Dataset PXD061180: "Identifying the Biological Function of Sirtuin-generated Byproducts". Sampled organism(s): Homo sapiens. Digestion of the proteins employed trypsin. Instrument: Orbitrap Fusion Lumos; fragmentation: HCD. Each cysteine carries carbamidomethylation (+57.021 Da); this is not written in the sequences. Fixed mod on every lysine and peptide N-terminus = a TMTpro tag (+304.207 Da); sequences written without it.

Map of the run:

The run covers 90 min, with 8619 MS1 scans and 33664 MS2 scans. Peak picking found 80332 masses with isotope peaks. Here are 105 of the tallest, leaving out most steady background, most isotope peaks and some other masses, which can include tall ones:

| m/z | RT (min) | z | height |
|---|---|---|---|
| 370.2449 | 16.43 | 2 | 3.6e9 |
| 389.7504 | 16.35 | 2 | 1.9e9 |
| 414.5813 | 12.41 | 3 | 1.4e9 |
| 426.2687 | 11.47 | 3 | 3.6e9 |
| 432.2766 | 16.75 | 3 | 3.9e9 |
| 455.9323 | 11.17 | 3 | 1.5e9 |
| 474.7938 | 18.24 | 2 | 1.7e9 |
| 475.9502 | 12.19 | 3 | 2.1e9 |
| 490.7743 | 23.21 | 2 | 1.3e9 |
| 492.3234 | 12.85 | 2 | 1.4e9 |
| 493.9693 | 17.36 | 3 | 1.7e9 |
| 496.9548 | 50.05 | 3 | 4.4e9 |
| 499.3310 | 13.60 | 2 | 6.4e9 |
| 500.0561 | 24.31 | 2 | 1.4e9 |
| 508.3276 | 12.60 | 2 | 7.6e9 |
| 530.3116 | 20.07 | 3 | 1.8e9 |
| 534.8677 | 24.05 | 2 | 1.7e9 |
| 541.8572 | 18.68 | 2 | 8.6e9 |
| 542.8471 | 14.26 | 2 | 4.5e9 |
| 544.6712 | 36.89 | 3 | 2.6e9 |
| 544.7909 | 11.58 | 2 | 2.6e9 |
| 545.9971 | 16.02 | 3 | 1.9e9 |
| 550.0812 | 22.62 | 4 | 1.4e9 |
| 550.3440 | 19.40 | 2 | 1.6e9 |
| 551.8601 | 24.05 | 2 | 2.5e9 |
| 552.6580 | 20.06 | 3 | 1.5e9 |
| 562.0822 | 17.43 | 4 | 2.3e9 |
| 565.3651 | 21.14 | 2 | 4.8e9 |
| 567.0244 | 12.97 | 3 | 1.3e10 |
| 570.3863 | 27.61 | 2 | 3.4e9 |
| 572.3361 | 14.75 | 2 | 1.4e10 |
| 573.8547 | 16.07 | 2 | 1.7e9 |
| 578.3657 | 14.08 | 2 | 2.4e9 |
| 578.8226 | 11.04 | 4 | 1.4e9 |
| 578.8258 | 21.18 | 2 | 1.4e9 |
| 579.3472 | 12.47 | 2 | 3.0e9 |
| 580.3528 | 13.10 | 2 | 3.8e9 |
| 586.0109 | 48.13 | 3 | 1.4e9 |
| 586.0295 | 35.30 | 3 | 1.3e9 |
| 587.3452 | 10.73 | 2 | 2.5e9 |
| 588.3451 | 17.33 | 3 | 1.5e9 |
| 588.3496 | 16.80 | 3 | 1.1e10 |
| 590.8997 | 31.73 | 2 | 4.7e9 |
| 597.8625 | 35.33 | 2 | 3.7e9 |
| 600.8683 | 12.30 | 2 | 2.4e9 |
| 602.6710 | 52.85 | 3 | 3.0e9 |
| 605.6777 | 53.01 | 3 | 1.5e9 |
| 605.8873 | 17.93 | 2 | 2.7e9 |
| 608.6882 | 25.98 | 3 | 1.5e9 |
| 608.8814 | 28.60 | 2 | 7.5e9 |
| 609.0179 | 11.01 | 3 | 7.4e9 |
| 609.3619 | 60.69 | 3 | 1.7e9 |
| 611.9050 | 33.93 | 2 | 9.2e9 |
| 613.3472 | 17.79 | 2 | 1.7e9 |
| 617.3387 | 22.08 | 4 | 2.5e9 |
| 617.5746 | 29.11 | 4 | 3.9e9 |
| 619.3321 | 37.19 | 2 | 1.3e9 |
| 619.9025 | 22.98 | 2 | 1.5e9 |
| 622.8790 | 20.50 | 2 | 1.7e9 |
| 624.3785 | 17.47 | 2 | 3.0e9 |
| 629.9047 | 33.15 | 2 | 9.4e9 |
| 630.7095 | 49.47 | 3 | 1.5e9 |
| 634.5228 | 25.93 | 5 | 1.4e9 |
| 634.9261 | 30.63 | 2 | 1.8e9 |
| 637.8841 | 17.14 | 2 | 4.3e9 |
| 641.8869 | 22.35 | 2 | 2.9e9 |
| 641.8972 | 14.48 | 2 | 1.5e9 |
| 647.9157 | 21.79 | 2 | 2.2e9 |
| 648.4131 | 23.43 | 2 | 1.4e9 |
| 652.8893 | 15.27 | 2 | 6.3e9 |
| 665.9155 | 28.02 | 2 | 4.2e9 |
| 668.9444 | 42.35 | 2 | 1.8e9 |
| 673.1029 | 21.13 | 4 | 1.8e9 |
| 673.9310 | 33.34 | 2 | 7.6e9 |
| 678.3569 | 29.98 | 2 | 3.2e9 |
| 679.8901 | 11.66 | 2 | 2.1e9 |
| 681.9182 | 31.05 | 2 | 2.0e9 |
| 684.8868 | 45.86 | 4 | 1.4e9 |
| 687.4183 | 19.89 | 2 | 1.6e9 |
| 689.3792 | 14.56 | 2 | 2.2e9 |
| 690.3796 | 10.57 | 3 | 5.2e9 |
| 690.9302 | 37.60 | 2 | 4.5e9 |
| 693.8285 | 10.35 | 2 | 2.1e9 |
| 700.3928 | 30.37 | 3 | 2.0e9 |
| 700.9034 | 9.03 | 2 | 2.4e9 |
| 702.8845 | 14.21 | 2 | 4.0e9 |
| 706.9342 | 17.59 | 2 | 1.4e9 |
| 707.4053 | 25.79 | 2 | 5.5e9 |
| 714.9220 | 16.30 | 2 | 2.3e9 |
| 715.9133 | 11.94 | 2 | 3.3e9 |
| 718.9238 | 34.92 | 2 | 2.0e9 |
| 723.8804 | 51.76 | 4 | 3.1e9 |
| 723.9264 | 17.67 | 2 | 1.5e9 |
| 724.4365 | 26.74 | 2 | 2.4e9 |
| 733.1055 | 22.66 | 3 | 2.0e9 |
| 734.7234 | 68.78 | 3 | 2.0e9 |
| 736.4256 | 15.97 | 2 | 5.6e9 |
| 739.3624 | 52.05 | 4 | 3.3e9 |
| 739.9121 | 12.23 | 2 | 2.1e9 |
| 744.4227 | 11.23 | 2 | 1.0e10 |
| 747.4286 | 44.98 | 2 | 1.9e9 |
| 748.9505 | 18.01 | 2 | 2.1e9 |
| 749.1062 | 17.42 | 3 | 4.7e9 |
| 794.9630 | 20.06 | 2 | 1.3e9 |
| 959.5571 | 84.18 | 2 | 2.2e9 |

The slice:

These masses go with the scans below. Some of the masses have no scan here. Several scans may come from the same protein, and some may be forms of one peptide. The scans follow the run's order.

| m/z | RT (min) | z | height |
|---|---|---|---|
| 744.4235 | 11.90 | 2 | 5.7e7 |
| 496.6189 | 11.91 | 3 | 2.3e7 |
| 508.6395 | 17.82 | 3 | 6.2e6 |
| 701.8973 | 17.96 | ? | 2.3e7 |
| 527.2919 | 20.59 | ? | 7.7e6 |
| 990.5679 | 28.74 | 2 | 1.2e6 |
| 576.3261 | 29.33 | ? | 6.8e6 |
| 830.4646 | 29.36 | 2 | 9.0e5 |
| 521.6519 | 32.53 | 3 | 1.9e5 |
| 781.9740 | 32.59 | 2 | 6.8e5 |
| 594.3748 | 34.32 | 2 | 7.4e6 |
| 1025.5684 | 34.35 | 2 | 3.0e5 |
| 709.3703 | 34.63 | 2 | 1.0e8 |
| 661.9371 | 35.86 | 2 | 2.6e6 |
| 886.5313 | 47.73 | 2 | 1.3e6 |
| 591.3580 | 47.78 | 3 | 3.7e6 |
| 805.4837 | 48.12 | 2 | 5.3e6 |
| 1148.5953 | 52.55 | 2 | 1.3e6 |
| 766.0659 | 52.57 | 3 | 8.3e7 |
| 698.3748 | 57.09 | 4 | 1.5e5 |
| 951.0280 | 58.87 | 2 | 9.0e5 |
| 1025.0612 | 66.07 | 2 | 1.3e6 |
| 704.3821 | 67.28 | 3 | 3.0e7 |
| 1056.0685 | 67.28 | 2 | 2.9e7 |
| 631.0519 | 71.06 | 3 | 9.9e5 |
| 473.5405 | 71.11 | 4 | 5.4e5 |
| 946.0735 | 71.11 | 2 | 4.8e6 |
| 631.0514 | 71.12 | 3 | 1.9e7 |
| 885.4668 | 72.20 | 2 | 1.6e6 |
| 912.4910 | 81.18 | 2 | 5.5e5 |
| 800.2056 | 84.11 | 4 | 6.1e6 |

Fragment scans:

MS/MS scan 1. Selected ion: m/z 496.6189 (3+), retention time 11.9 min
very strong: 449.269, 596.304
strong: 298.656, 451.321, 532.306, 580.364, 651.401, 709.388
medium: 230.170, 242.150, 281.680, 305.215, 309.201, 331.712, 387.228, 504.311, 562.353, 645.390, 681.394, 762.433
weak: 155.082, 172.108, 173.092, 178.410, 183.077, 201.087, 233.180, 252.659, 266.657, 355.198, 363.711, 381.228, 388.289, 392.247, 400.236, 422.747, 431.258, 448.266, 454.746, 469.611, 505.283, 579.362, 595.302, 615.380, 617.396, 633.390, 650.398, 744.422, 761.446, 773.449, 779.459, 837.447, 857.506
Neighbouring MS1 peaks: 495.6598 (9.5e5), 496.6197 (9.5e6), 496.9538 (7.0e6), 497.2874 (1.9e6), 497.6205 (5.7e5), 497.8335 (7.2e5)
Assigned peaks:
451.321  y1 +K
580.364  y2 +E
651.401  y3 +A
779.459  y4 +Q
392.247  b1 +S
449.269  b2 +G
596.304  b3 +M[+15.9949]
709.388  b4 +L
837.447  b5 +Q
562.353  y2-H2O
281.680  y2-H2O²⁺
633.390  y3-H2O
761.446  y4-H2O
762.433  y4-NH3
381.228  y4-H2O²⁺
431.258  b2-H2O
532.306  b3-CH4SO
645.390  b4-CH4SO
773.449  b5-CH4SO
681.394  a4
744.422  precursor²⁺
173.092  int(AE-CO)
183.077  int(AE-H2O)
201.087  int(AE)
242.150  int(LQ)
305.215  intact tag
Top candidate: SGM[+15.9949]LQAEK 0.99

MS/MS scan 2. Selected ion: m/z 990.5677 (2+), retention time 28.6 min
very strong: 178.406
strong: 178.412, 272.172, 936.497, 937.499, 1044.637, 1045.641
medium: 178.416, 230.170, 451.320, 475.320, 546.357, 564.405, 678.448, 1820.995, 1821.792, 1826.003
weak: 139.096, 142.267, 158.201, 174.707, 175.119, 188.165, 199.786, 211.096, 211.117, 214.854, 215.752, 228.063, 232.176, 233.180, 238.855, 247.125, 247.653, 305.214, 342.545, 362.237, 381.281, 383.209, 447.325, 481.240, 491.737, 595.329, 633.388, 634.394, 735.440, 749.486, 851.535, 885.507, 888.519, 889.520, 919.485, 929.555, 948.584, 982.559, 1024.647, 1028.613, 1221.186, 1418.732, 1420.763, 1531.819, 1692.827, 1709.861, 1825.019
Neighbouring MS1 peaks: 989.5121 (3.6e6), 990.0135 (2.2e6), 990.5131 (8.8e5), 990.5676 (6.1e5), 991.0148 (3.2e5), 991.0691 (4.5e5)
Assigned peaks:
451.320  y1 +K
564.405  y2 +I
678.448  y3 +N
749.486  y4 +A
1044.637  y7 +PPT
362.237  b1 +G
475.320  b2 +I
546.357  b3 +A
633.388  b4 +S
936.497  b7 +TSD
447.325  a2
481.240  int(PPTAN)
305.214  intact tag
Top candidate: GIASTSDPPTANIK 0.99

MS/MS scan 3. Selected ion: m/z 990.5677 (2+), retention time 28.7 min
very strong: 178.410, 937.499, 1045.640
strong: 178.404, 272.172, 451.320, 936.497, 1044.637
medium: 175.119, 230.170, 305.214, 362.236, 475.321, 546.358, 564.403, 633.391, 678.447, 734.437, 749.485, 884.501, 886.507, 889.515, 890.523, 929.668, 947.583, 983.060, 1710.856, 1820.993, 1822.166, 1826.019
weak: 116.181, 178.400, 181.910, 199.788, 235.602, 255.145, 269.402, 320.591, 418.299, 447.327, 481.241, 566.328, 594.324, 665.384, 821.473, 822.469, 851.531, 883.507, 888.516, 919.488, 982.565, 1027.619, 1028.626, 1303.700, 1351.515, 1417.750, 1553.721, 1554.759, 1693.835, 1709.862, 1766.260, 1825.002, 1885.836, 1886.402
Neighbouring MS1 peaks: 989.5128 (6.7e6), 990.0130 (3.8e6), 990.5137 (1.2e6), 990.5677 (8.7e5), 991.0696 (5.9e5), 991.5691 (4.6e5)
Same precursor as scan 2 and at about the same time. Recurring here: that scan's b3, b4, b7, y1, y2, y3, y4 and y7.
Assigned peaks:
451.320  y1 +K
564.403  y2 +I
678.447  y3 +N
749.485  y4 +A
947.583  y6 +PT
1044.637  y7 +P
362.236  b1 +G
475.321  b2 +I
546.358  b3 +A
633.391  b4 +S
734.437  b5 +T
821.473  b6 +S
936.497  b7 +D
1027.619  y7-NH3
1417.750  y11-NH3
447.327  a2
481.241  int(PPTAN)
594.324  int(PPTANI)
305.214  intact tag
822.469  b6 13C
Top candidate: GIASTSDPPTANIK 0.99

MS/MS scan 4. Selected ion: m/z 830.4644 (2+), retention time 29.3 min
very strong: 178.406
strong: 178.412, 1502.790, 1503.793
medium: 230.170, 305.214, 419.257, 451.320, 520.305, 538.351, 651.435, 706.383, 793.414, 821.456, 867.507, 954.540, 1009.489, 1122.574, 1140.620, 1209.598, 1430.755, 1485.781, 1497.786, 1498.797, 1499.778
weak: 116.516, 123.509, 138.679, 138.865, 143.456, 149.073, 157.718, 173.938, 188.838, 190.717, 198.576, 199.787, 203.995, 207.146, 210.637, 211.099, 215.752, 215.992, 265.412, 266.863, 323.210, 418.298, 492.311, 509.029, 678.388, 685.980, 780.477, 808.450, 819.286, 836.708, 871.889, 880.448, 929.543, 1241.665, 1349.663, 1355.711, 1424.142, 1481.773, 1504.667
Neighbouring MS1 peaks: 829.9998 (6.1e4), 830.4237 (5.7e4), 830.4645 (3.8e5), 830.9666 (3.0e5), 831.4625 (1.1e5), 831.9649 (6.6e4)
Assigned peaks:
451.320  y1 +K
538.351  y2 +S
651.435  y3 +L
780.477  y4 +E
867.507  y5 +S
954.540  y6 +S
1140.620  y7 +W
1241.665  y8 +T
419.257  b1 +N
520.305  b2 +T
706.383  b3 +W
793.414  b4 +S
880.448  b5 +S
1009.489  b6 +E
1122.574  b7 +L
1209.598  b8 +S
492.311  a2
678.388  a3
821.456  precursor-H2O²⁺
305.214  intact tag
Top candidate: NTWSSELSK 0.99

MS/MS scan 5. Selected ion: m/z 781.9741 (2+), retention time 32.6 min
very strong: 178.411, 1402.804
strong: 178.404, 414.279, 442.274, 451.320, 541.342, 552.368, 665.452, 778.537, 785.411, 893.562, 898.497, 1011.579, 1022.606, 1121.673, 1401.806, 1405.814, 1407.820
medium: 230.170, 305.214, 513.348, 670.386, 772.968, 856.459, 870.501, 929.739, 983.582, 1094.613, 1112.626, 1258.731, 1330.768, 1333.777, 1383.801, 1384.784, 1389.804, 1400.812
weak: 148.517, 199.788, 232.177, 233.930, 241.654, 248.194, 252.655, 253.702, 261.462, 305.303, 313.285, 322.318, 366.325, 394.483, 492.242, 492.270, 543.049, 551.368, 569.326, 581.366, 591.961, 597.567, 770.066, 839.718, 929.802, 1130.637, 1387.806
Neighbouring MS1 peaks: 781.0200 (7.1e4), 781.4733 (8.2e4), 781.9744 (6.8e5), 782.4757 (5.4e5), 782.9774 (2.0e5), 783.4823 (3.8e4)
Assigned peaks:
451.320  y1 +K
552.368  y2 +T
665.452  y3 +L
778.537  y4 +L
893.562  y5 +D
1022.606  y6 +E
1121.673  y7 +V
442.274  b1 +H
541.342  b2 +V
670.386  b3 +E
785.411  b4 +D
898.497  b5 +L
1011.579  b6 +L
1112.626  b7 +T
1094.613  b7-H2O
414.279  a1
513.348  a2
870.501  a5
983.582  a6
772.968  precursor-H2O²⁺
305.214  intact tag
Top candidate: HVEDLLTK 0.99

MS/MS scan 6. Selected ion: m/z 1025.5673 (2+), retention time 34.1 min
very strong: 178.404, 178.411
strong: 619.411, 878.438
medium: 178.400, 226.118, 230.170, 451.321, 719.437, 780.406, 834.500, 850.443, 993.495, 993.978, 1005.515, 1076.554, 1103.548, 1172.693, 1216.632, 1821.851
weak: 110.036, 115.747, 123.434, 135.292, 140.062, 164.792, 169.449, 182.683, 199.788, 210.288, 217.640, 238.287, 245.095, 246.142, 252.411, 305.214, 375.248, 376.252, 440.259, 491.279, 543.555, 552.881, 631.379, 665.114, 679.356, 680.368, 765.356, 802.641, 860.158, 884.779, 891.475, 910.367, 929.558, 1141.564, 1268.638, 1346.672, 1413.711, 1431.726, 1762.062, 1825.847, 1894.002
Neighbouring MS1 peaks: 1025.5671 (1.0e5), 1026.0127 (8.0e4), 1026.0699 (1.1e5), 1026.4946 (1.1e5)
Assigned peaks:
451.321  y1 +K
619.411  y3 +PA
834.500  y5 +SQ
1172.693  y8 +PQI
376.252  b1 +A
491.279  b2 +D
765.356  b5 +CGG
878.438  b6 +L
1103.548  b8 +PQ
1216.632  b9 +I
1431.726  b11 +SQ
1413.711  b11-H2O
850.443  a6
305.214  intact tag
Top candidate: ADCGGLPQISQPAK 0.99

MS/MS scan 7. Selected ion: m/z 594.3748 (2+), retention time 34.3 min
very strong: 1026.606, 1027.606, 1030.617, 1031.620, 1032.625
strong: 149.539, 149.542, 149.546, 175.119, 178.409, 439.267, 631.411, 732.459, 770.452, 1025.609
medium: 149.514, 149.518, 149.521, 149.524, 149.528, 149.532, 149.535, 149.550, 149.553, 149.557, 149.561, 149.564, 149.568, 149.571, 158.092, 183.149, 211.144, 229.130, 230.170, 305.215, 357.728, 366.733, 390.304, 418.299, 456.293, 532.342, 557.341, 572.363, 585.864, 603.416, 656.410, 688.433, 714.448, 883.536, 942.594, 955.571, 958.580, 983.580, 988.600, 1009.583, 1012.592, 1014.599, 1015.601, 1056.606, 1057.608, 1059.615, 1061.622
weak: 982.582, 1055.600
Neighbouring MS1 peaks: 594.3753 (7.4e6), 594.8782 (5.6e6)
Assigned peaks:
175.119  y1 +R
456.293  y4 +PLA
557.341  y5 +T
656.410  y6 +V
770.452  y7 +N
418.299  b1 +L
532.342  b2 +N
631.411  b3 +V
732.459  b4 +T
942.594  b6 +PL
158.092  y1-NH3
229.130  y2-NH3
439.267  y4-NH3
714.448  b4-H2O
390.304  a1
603.416  a3
585.864  precursor-NH3²⁺
305.215  intact tag
Top candidate: LNVTPLAR 0.99

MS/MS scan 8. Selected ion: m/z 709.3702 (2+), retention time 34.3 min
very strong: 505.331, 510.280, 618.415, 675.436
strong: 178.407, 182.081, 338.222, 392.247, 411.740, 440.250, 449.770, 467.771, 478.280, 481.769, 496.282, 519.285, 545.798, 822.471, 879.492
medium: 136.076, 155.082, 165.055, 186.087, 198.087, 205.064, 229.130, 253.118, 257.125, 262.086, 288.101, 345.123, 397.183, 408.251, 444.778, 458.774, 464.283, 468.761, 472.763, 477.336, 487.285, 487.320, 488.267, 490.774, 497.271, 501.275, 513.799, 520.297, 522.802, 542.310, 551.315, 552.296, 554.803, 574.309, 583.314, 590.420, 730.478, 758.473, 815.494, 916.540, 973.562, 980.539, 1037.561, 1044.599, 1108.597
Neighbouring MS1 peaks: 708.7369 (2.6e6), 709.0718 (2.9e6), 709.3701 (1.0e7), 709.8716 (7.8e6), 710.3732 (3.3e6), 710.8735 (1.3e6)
Assigned peaks:
182.081  y1 +Y
253.118  y2 +A
392.247  b1 +S
505.331  b2 +I
618.415  b3 +I
675.436  b4 +G
822.471  b5 +M[+15.9949]
879.492  b6 +G
980.539  b7 +T
1037.561  b8 +G
1108.597  b9 +A
487.320  b2-H2O
758.473  b5-CH4SO
815.494  b6-CH4SO
916.540  b7-CH4SO
973.562  b8-CH4SO
1044.599  b9-CH4SO
477.336  a2
590.420  a3
186.087  int(GAG)
205.064  int(GM[+15.9949])
257.125  int(GAGA)
262.086  int(GM[+15.9949]G)
136.076  immonium Y
Top candidate: SIIGM[+15.9949]GTGAGAY 0.99

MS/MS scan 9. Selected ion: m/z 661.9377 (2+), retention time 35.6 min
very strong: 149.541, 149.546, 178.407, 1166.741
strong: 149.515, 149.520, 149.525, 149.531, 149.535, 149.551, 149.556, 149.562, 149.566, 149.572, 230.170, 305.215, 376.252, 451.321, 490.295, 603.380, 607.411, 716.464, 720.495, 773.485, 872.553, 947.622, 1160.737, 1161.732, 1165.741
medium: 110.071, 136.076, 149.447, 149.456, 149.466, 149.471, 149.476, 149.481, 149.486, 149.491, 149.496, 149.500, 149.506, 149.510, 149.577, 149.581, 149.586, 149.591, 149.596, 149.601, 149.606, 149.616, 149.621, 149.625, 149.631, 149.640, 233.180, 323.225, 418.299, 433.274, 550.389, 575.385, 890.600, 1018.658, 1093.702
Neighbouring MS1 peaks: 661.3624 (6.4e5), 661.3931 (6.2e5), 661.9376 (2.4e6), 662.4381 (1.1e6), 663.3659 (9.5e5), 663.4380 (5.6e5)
Assigned peaks:
451.321  y1 +K
550.389  y2 +V
607.411  y3 +G
720.495  y4 +I
890.600  y6 +GI
947.622  y7 +G
376.252  b1 +A
433.274  b2 +G
490.295  b3 +G
603.380  b4 +I
716.464  b5 +I
773.485  b6 +G
872.553  b7 +V
575.385  a4
305.215  intact tag
Top candidate: AGGIIGVK 0.99

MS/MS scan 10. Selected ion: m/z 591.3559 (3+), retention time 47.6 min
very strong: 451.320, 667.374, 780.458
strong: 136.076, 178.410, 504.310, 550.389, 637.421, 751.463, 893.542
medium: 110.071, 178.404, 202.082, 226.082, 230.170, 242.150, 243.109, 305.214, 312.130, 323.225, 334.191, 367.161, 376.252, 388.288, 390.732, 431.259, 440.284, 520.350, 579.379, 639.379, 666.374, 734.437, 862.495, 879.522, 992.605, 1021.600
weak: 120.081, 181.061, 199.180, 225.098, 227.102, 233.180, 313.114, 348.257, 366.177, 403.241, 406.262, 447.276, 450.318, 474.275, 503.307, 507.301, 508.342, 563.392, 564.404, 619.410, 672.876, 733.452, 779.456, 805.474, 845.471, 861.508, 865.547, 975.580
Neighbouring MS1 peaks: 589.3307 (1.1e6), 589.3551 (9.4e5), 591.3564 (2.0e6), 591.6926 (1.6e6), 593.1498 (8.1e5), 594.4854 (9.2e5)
Assigned peaks:
451.320  y1 +K
550.389  y2 +V
637.421  y3 +S
751.463  y4 +N
879.522  y5 +Q
992.605  y6 +L
376.252  b1 +A
504.310  b2 +Q
667.374  b3 +Y
780.458  b4 +L
893.542  b5 +L
1021.600  b6 +Q
619.410  y3-H2O
733.452  y4-H2O
734.437  y4-NH3
861.508  y5-H2O
862.495  y5-NH3
431.259  y5-H2O²⁺
975.580  y6-NH3
348.257  a1
639.379  a3
865.547  a5
202.082  int(NS)
242.150  int(LQ)
243.109  int(QN)
136.076  immonium Y
305.214  intact tag
Top candidate: AQYLLQNSVK 0.99

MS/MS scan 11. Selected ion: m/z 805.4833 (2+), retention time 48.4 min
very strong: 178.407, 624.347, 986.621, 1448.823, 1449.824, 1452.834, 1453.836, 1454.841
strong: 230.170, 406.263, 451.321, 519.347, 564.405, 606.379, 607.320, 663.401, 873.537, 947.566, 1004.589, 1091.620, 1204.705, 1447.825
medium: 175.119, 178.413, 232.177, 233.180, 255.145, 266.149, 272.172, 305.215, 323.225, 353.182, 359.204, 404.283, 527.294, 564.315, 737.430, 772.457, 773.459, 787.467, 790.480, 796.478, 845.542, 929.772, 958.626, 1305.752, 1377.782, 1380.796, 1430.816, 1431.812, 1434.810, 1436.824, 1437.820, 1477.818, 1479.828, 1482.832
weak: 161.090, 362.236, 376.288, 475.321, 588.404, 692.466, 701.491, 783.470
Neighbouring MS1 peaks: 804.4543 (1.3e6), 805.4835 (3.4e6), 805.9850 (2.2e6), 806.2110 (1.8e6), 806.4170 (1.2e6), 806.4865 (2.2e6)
Assigned peaks:
175.119  y1 +R
272.172  y2 +P
359.204  y3 +S
527.294  y5 +PA
624.347  y6 +P
737.430  y7 +I
947.566  y9 +PL
1004.589  y10 +G
1091.620  y11 +S
1204.705  y12 +I
406.263  b1 +T
519.347  b2 +I
606.379  b3 +S
663.401  b4 +G
873.537  b6 +PL
986.621  b7 +I
255.145  y2-NH3
607.320  y6-NH3
845.542  a6
958.626  a7
796.478  precursor-H2O²⁺
266.149  int(PPA)
353.182  int(PPAS)
305.215  intact tag
Top candidate: TISGPLIPPASPR 0.99

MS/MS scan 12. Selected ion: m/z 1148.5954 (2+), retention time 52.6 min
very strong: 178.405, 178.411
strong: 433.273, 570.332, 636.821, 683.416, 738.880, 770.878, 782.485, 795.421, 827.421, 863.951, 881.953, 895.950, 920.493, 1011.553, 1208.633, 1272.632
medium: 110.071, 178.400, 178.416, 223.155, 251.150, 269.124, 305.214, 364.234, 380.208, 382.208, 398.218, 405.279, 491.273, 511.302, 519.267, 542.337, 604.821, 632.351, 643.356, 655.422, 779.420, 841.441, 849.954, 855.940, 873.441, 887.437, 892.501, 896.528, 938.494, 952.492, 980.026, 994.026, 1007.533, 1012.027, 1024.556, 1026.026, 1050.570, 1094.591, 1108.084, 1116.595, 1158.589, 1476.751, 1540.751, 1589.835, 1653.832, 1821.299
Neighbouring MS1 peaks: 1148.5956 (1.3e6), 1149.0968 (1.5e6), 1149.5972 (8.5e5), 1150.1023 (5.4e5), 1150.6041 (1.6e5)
Assigned peaks:
643.356  y5
1024.556  y9
433.273  b1 +Q
570.332  b2 +H
683.416  b3 +I
782.485  b4 +V
896.528  b5 +N
1011.553  b6 +D
1158.589  b7 +M[+15.9949]
1272.632  b8 +N
636.821  b8²⁺
1540.751  b11 +PGN
770.878  b11²⁺
1653.832  b12 +L
827.421  b12²⁺
895.950  b13²⁺ +H
952.492  b14²⁺ +L
1026.026  b15²⁺ +F
1007.533  y9-NH3
1094.591  b7-CH4SO
1208.633  b8-CH4SO
1476.751  b11-CH4SO
1589.835  b12-CH4SO
887.437  b13-NH3²⁺
405.279  a1
542.337  a2
655.422  a3
1116.595  precursor-CH4SO²⁺
223.155  int(HI-CO)
251.150  int(HI)
269.124  int(NPG)
364.234  int(LHL)
382.208  int(PGNL)
398.218  int(HLF)
511.302  int(LHLF)
519.267  int(PGNLH)
632.351  int(PGNLHL)
110.071  immonium H
305.214  intact tag
Top candidate: QHIVNDM[+15.9949]NPGNLHLFIN 0.99

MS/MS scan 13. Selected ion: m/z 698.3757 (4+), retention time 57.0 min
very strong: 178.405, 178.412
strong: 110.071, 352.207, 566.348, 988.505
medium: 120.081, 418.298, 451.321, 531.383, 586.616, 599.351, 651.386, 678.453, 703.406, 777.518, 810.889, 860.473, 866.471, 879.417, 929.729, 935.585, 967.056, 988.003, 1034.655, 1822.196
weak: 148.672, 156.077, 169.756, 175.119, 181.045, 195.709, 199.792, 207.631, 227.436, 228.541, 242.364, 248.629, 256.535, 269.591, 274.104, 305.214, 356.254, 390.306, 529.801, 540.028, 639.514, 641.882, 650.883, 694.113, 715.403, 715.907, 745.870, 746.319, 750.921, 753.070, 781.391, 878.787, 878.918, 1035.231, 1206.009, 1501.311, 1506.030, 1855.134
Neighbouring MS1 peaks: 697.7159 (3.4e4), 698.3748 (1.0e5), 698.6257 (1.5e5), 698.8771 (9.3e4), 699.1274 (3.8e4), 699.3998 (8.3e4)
Assigned peaks:
451.321  y1 +K
566.348  y2 +D
703.406  y3 +H
352.207  y3²⁺
745.870  y10²⁺
878.918  y12²⁺ +HE
418.298  b1 +I
531.383  b2 +L
678.453  b3 +F
777.518  b4 +V
935.585  b6 +TG
1034.655  b7 +V
650.883  b9²⁺ +HE
715.403  b10²⁺ +E
750.921  b11²⁺ +A
988.003  b15²⁺
641.882  b9-H2O²⁺
390.306  a1
694.113  precursor-NH3⁴⁺
110.071  immonium H
120.081  immonium F
305.214  intact tag
651.386  b9²⁺ 13C
715.907  b10²⁺ 13C
879.417  y12²⁺ 13C
Top candidate: ILFVTGVHEEATEEDIHDK 0.99

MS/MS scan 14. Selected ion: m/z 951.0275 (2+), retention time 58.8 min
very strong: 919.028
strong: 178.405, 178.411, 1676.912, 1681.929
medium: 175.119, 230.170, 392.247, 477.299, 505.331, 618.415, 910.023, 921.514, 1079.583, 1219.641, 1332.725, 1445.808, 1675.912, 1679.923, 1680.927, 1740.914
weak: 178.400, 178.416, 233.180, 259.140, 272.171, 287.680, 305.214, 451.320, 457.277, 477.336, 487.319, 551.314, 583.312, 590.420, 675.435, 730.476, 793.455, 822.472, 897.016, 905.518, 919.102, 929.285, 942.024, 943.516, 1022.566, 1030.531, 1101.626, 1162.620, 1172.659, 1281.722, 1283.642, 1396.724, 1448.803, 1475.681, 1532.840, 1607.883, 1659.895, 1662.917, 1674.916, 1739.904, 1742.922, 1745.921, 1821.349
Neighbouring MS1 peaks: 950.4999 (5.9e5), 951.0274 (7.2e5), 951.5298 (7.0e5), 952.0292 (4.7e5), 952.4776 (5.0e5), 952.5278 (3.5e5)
Relative to scan 8, this peptide measures about 483.31 Da heavier. Recurring here: that scan's b1, b2, b3, b4 and b5.
Assigned peaks:
175.119  y1 +R
793.455  y7
921.514  y9 +GA
1022.566  y10 +T
1079.583  y11 +G
1283.642  y13 +GM[+15.9949]
1396.724  y14 +I
392.247  b1 +S
505.331  b2 +I
618.415  b3 +I
675.435  b4 +G
822.472  b5 +M[+15.9949]
259.140  y2-NH3
1162.620  y12-CH4SO
1219.641  y13-CH4SO
1332.725  y14-CH4SO
1445.808  y15-CH4SO
487.319  b2-H2O
1101.626  b10-CH4SO
1172.659  b11-CH4SO
1448.803  b13-CH4SO
1607.883  b14-H2O
477.336  a2
590.420  a3
919.028  precursor-CH4SO²⁺
942.024  precursor-H2O²⁺
305.214  intact tag
Top candidate: SIIGM[+15.9949]GTGAGAYILTR 0.99

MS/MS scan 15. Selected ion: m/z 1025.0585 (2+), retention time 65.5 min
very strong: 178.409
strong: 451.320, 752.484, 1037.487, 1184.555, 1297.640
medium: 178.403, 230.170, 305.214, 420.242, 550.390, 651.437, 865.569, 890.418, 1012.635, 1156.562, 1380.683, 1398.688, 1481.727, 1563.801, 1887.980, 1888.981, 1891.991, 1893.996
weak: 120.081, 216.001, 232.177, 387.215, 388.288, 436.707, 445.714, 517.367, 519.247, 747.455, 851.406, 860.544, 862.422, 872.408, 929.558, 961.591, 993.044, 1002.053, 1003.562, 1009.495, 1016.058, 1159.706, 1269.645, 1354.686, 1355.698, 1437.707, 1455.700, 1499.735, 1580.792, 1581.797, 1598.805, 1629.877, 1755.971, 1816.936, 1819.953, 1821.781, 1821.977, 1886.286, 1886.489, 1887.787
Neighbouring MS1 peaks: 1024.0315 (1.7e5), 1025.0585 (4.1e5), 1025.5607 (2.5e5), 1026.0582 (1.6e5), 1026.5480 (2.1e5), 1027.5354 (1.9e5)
Assigned peaks:
451.320  y1 +K
550.390  y2 +V
651.437  y3 +T
752.484  y4 +T
865.569  y5 +I
1012.635  y6 +F
1159.706  y7 +F
1629.877  y12
420.242  b1 +D
890.418  b6
1037.487  b7 +F
1184.555  b8 +F
1297.640  b9 +I
1398.688  b10 +T
1499.735  b11 +T
1598.805  b12 +V
872.408  b6-H2O
1380.683  b10-H2O
1481.727  b11-H2O
1580.792  b12-H2O
862.422  a6
1009.495  a7
1156.562  a8
1269.645  a9
1016.058  precursor-H2O²⁺
120.081  immonium F
305.214  intact tag
1581.797  b12-H2O 13C
Top candidate: DTN[-17.0265]GSQFFITTVK 0.45; or DTNGSQ[-17.0265]FFITTVK 0.25; or none of these 0.30

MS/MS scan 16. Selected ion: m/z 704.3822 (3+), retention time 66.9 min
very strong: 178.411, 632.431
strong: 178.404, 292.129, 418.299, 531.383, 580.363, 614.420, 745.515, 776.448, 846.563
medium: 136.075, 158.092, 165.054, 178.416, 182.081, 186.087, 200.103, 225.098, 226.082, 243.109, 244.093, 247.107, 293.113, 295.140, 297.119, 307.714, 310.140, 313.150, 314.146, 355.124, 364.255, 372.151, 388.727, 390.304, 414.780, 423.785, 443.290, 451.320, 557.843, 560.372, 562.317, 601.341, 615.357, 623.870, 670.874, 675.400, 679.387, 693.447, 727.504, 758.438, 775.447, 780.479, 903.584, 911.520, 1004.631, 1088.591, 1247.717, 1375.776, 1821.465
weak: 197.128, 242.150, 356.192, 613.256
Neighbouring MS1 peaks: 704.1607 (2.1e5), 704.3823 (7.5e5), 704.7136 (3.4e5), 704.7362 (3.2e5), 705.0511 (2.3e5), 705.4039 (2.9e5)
Assigned peaks:
182.081  y1 +Y
310.140  y2 +Q
418.299  b1 +I
531.383  b2 +I
632.431  b3 +T
745.515  b4 +I
846.563  b5 +T
903.584  b6 +G
1004.631  b7 +T
1247.717  b9 +QD
1375.776  b10 +Q
292.129  y2-H2O
293.113  y2-NH3
614.420  b3-H2O
727.504  b4-H2O
390.304  a1
314.146  int(QNA)
356.192  int(IQN)
372.151  int(QDQ)
136.075  immonium Y
Top candidate: IITITGTQDQIQNAQY 0.99

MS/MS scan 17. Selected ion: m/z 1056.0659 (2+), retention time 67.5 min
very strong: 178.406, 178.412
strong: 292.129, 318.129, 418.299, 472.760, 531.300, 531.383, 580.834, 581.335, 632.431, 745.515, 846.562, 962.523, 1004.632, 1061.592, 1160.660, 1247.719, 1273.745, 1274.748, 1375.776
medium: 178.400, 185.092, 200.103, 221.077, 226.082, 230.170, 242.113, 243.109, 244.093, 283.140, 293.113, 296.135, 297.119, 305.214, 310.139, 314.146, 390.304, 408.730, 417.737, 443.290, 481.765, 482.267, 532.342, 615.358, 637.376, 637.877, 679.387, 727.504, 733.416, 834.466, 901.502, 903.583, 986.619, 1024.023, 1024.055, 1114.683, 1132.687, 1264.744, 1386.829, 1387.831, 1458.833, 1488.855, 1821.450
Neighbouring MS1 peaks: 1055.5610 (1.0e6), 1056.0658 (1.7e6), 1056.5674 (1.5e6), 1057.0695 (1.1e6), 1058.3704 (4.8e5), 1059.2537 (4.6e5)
The same neutral mass as scan 16, in a different charge state. The peaks in common include scan 16's b3, b4, b5, b6, b7, b9, b10 and y2.
Assigned peaks:
310.139  y2 +QY
418.299  b1 +I
531.383  b2 +I
632.431  b3 +T
745.515  b4 +I
846.562  b5 +T
903.583  b6 +G
1004.632  b7 +T
1132.687  b8 +Q
1247.719  b9 +D
1375.776  b10 +Q
1488.855  b11 +I
292.129  y2-H2O
293.113  y2-NH3
727.504  b4-H2O
986.619  b7-H2O
1114.683  b8-H2O
390.304  a1
314.146  int(QNA)
305.214  intact tag
Top candidate: IITITGTQDQIQNAQY 0.99

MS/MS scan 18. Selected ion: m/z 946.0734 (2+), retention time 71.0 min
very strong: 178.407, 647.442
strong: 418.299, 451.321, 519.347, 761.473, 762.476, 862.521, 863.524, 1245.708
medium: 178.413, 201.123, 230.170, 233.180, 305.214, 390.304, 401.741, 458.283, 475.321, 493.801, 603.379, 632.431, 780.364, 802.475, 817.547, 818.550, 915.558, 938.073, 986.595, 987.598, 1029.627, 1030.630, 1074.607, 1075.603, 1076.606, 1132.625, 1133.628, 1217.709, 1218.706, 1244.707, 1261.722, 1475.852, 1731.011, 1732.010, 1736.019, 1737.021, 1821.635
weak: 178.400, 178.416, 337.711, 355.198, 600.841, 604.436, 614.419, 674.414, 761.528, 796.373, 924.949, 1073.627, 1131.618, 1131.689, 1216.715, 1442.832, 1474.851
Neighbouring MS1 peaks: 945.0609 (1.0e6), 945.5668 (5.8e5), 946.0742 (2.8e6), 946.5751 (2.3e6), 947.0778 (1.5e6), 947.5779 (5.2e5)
Assigned peaks:
451.321  y1 +K
647.442  y3 +PV
817.547  y5 +GI
1029.627  y7 +PD
418.299  b1 +I
519.347  b2 +T
632.431  b3 +I
761.473  b4 +E
862.521  b5 +T
1074.607  b7 +PD
1131.618  b8 +G
1244.707  b9 +I
614.419  b3-H2O
390.304  a1
604.436  a3
1216.715  a9
305.214  intact tag
Top candidate: ITIETPDGIPVK 0.99

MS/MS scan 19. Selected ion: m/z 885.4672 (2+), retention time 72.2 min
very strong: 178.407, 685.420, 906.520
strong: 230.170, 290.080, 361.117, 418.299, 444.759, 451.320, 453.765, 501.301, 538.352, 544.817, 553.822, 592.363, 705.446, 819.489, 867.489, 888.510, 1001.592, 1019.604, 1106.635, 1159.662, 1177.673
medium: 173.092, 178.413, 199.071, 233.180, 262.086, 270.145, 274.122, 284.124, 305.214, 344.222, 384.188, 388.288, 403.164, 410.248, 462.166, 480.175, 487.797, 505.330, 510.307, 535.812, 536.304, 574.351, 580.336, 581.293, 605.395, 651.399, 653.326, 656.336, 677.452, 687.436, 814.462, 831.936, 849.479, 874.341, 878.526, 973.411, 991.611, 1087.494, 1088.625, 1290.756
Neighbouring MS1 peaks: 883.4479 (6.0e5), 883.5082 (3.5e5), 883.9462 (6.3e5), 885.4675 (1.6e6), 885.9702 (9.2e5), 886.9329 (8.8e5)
Assigned peaks:
480.175  y4
418.299  b1 +I
505.330  b2 +S
592.363  b3 +S
705.446  b4 +I
819.489  b5 +N
906.520  b6 +S
1019.604  b7 +I
1106.635  b8 +S
1177.673  b9 +A
1290.756  b10 +L
173.092  y2-H2O
462.166  y4-H2O
574.351  b3-H2O
687.436  b4-H2O
888.510  b6-H2O
1001.592  b7-H2O
1088.625  b8-H2O
1159.662  b9-H2O
677.452  a4
878.526  a6
991.611  a7
361.117  int(CEA)
403.164  int(LCE)
305.214  intact tag
Top candidate: ISSINSISALCEAT 0.99

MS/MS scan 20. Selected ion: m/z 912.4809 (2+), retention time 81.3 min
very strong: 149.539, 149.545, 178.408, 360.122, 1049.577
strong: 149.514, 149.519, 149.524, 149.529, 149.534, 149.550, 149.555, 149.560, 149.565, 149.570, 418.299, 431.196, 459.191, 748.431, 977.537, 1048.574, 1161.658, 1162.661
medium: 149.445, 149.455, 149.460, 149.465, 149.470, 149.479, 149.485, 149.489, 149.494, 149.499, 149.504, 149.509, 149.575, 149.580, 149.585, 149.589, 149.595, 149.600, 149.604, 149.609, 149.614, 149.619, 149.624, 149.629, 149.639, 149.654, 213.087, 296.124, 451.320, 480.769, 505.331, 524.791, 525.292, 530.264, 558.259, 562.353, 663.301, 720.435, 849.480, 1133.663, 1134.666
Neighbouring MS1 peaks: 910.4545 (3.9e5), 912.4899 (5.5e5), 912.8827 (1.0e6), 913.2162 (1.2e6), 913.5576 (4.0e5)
Assigned peaks:
663.301  y6
418.299  b1 +I
505.331  b2 +S
562.353  b3 +G
748.431  b4 +W
849.480  b5 +T
977.537  b6 +Q
1048.574  b7 +A
1161.658  b8 +L
720.435  a4
1133.663  a8
1049.577  b7 13C
1134.666  a8 13C
1162.661  b8 13C
Top candidate: ISGWTQALPDM[+15.9949]VVS 0.90

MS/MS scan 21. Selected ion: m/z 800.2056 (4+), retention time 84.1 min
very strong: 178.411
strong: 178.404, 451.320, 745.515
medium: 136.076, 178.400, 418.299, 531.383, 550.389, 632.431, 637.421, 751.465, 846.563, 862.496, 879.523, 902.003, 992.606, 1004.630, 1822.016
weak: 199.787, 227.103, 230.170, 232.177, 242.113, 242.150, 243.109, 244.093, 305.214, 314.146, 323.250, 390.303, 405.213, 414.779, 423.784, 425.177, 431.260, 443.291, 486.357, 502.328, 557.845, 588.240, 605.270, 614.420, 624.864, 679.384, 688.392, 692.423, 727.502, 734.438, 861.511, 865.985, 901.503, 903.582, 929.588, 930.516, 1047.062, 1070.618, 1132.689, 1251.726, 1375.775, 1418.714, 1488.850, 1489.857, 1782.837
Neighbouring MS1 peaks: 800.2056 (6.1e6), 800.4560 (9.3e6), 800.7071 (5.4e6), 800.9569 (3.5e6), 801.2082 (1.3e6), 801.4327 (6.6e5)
Relative to scan 16, the neutral mass is about 1086.67 Da heavier. The peaks in common include that scan's b1, b2, b3, b4, b5, b6, b7 and b10.
Assigned peaks:
451.320  y1 +K
550.389  y2 +V
637.421  y3 +S
751.465  y4 +N
879.523  y5 +Q
992.606  y6 +L
418.299  b1 +I
531.383  b2 +I
632.431  b3 +T
745.515  b4 +I
846.563  b5 +T
903.582  b6 +G
1004.630  b7 +T
1132.689  b8 +Q
1375.775  b10 +DQ
1488.850  b11 +I
861.511  y5-H2O
862.496  y5-NH3
431.260  y5-H2O²⁺
1251.726  y8-NH3
614.420  b3-H2O
727.502  b4-H2O
390.303  a1
242.150  int(QI)
243.109  int(QN)
244.093  int(QD)
314.146  int(QNA)
405.213  int(QYL)
136.076  immonium Y
305.214  intact tag
1489.857  b11 13C
Top candidate: IITITGTQDQIQNAQYLLQNSVK 0.99

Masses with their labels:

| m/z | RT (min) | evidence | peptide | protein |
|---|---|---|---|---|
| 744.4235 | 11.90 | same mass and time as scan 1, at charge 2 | SGM[+15.9949]LQAEK | TPR |
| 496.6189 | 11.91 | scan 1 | SGM[+15.9949]LQAEK | TPR |
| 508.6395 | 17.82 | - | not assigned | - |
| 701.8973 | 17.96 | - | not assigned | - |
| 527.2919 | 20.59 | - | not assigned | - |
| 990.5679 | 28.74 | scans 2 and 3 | GIASTSDPPTANIK | TPR |
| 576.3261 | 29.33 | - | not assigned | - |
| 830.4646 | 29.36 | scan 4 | NTWSSELSK | UGDH |
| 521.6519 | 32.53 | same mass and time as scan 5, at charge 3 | HVEDLLTK | TPR |
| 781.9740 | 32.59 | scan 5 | HVEDLLTK | TPR |
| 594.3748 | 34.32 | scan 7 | LNVTPLAR | ACAT1 |
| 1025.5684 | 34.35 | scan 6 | ADCGGLPQISQPAK | NDRG1 |
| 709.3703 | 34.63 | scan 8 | SIIGM[+15.9949]GTGAGAY | NDRG1 |
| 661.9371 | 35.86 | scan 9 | AGGIIGVK | HNRNPK |
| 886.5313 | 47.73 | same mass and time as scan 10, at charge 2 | AQYLLQNSVK | HNRNPK |
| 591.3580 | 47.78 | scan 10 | AQYLLQNSVK | HNRNPK |
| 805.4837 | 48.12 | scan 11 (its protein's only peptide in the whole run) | TISGPLIPPASPR | WIPF3 (rests on one peptide) |
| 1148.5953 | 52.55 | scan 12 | QHIVNDM[+15.9949]NPGNLHLFIN | NDRG1 |
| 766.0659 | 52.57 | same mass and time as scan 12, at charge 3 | QHIVNDM[+15.9949]NPGNLHLFIN | NDRG1 |
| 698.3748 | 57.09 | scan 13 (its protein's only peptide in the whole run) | ILFVTGVHEEATEEDIHDK | RBM8A (rests on one peptide) |
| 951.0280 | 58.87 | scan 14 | SIIGM[+15.9949]GTGAGAYILTR | NDRG1 |
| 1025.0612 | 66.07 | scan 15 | DTN[-17.0265]GSQFFITTVK (only a guess) | PPIB, if the peptide is right |
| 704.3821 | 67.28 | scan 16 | IITITGTQDQIQNAQY | HNRNPK |
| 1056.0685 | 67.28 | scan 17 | IITITGTQDQIQNAQY | HNRNPK |
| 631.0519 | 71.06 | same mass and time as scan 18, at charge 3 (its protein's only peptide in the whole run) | ITIETPDGIPVK | C3 of Bos taurus, a contaminant (rests on one peptide) |
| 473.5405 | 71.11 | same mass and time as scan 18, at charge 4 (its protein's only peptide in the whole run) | ITIETPDGIPVK | C3 of Bos taurus, a contaminant (rests on one peptide) |
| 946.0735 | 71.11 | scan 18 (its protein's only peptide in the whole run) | ITIETPDGIPVK | C3 of Bos taurus, a contaminant (rests on one peptide) |
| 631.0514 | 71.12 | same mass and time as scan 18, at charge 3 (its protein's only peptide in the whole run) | ITIETPDGIPVK | C3 of Bos taurus, a contaminant (rests on one peptide) |
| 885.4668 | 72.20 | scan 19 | ISSINSISALCEAT | UGDH |
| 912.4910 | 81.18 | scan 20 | ISGWTQALPDM[+15.9949]VVS | NDRG1 |
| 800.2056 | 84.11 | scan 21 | IITITGTQDQIQNAQYLLQNSVK | HNRNPK |

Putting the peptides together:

- Scans 1, 2, 3 and 5: 3 peptides of Nucleoprotein TPR (TPR, P12270). These scans cover residues 253-260, 1318-1325 and 1657-1670 of its 2363 residues.
- Scans 4 and 19: 2 peptides of UDP-glucose 6-dehydrogenase (UGDH, O60701). These scans cover residues 212-220 and 231-244 of its 494 residues.
- Scans 6, 8, 12, 14 and 20: 5 peptides of Protein NDRG1 (NDRG1, Q92597). These scans cover residues 133-148, 180-193, 213-229 and 287-300 of its 394 residues.
- Scans 9, 10, 16, 17 and 21: 4 peptides of Heterogeneous nuclear ribonucleoprotein K (HNRNPK, P61978). These scans cover residues 156-163 and 434-456 of its 463 residues.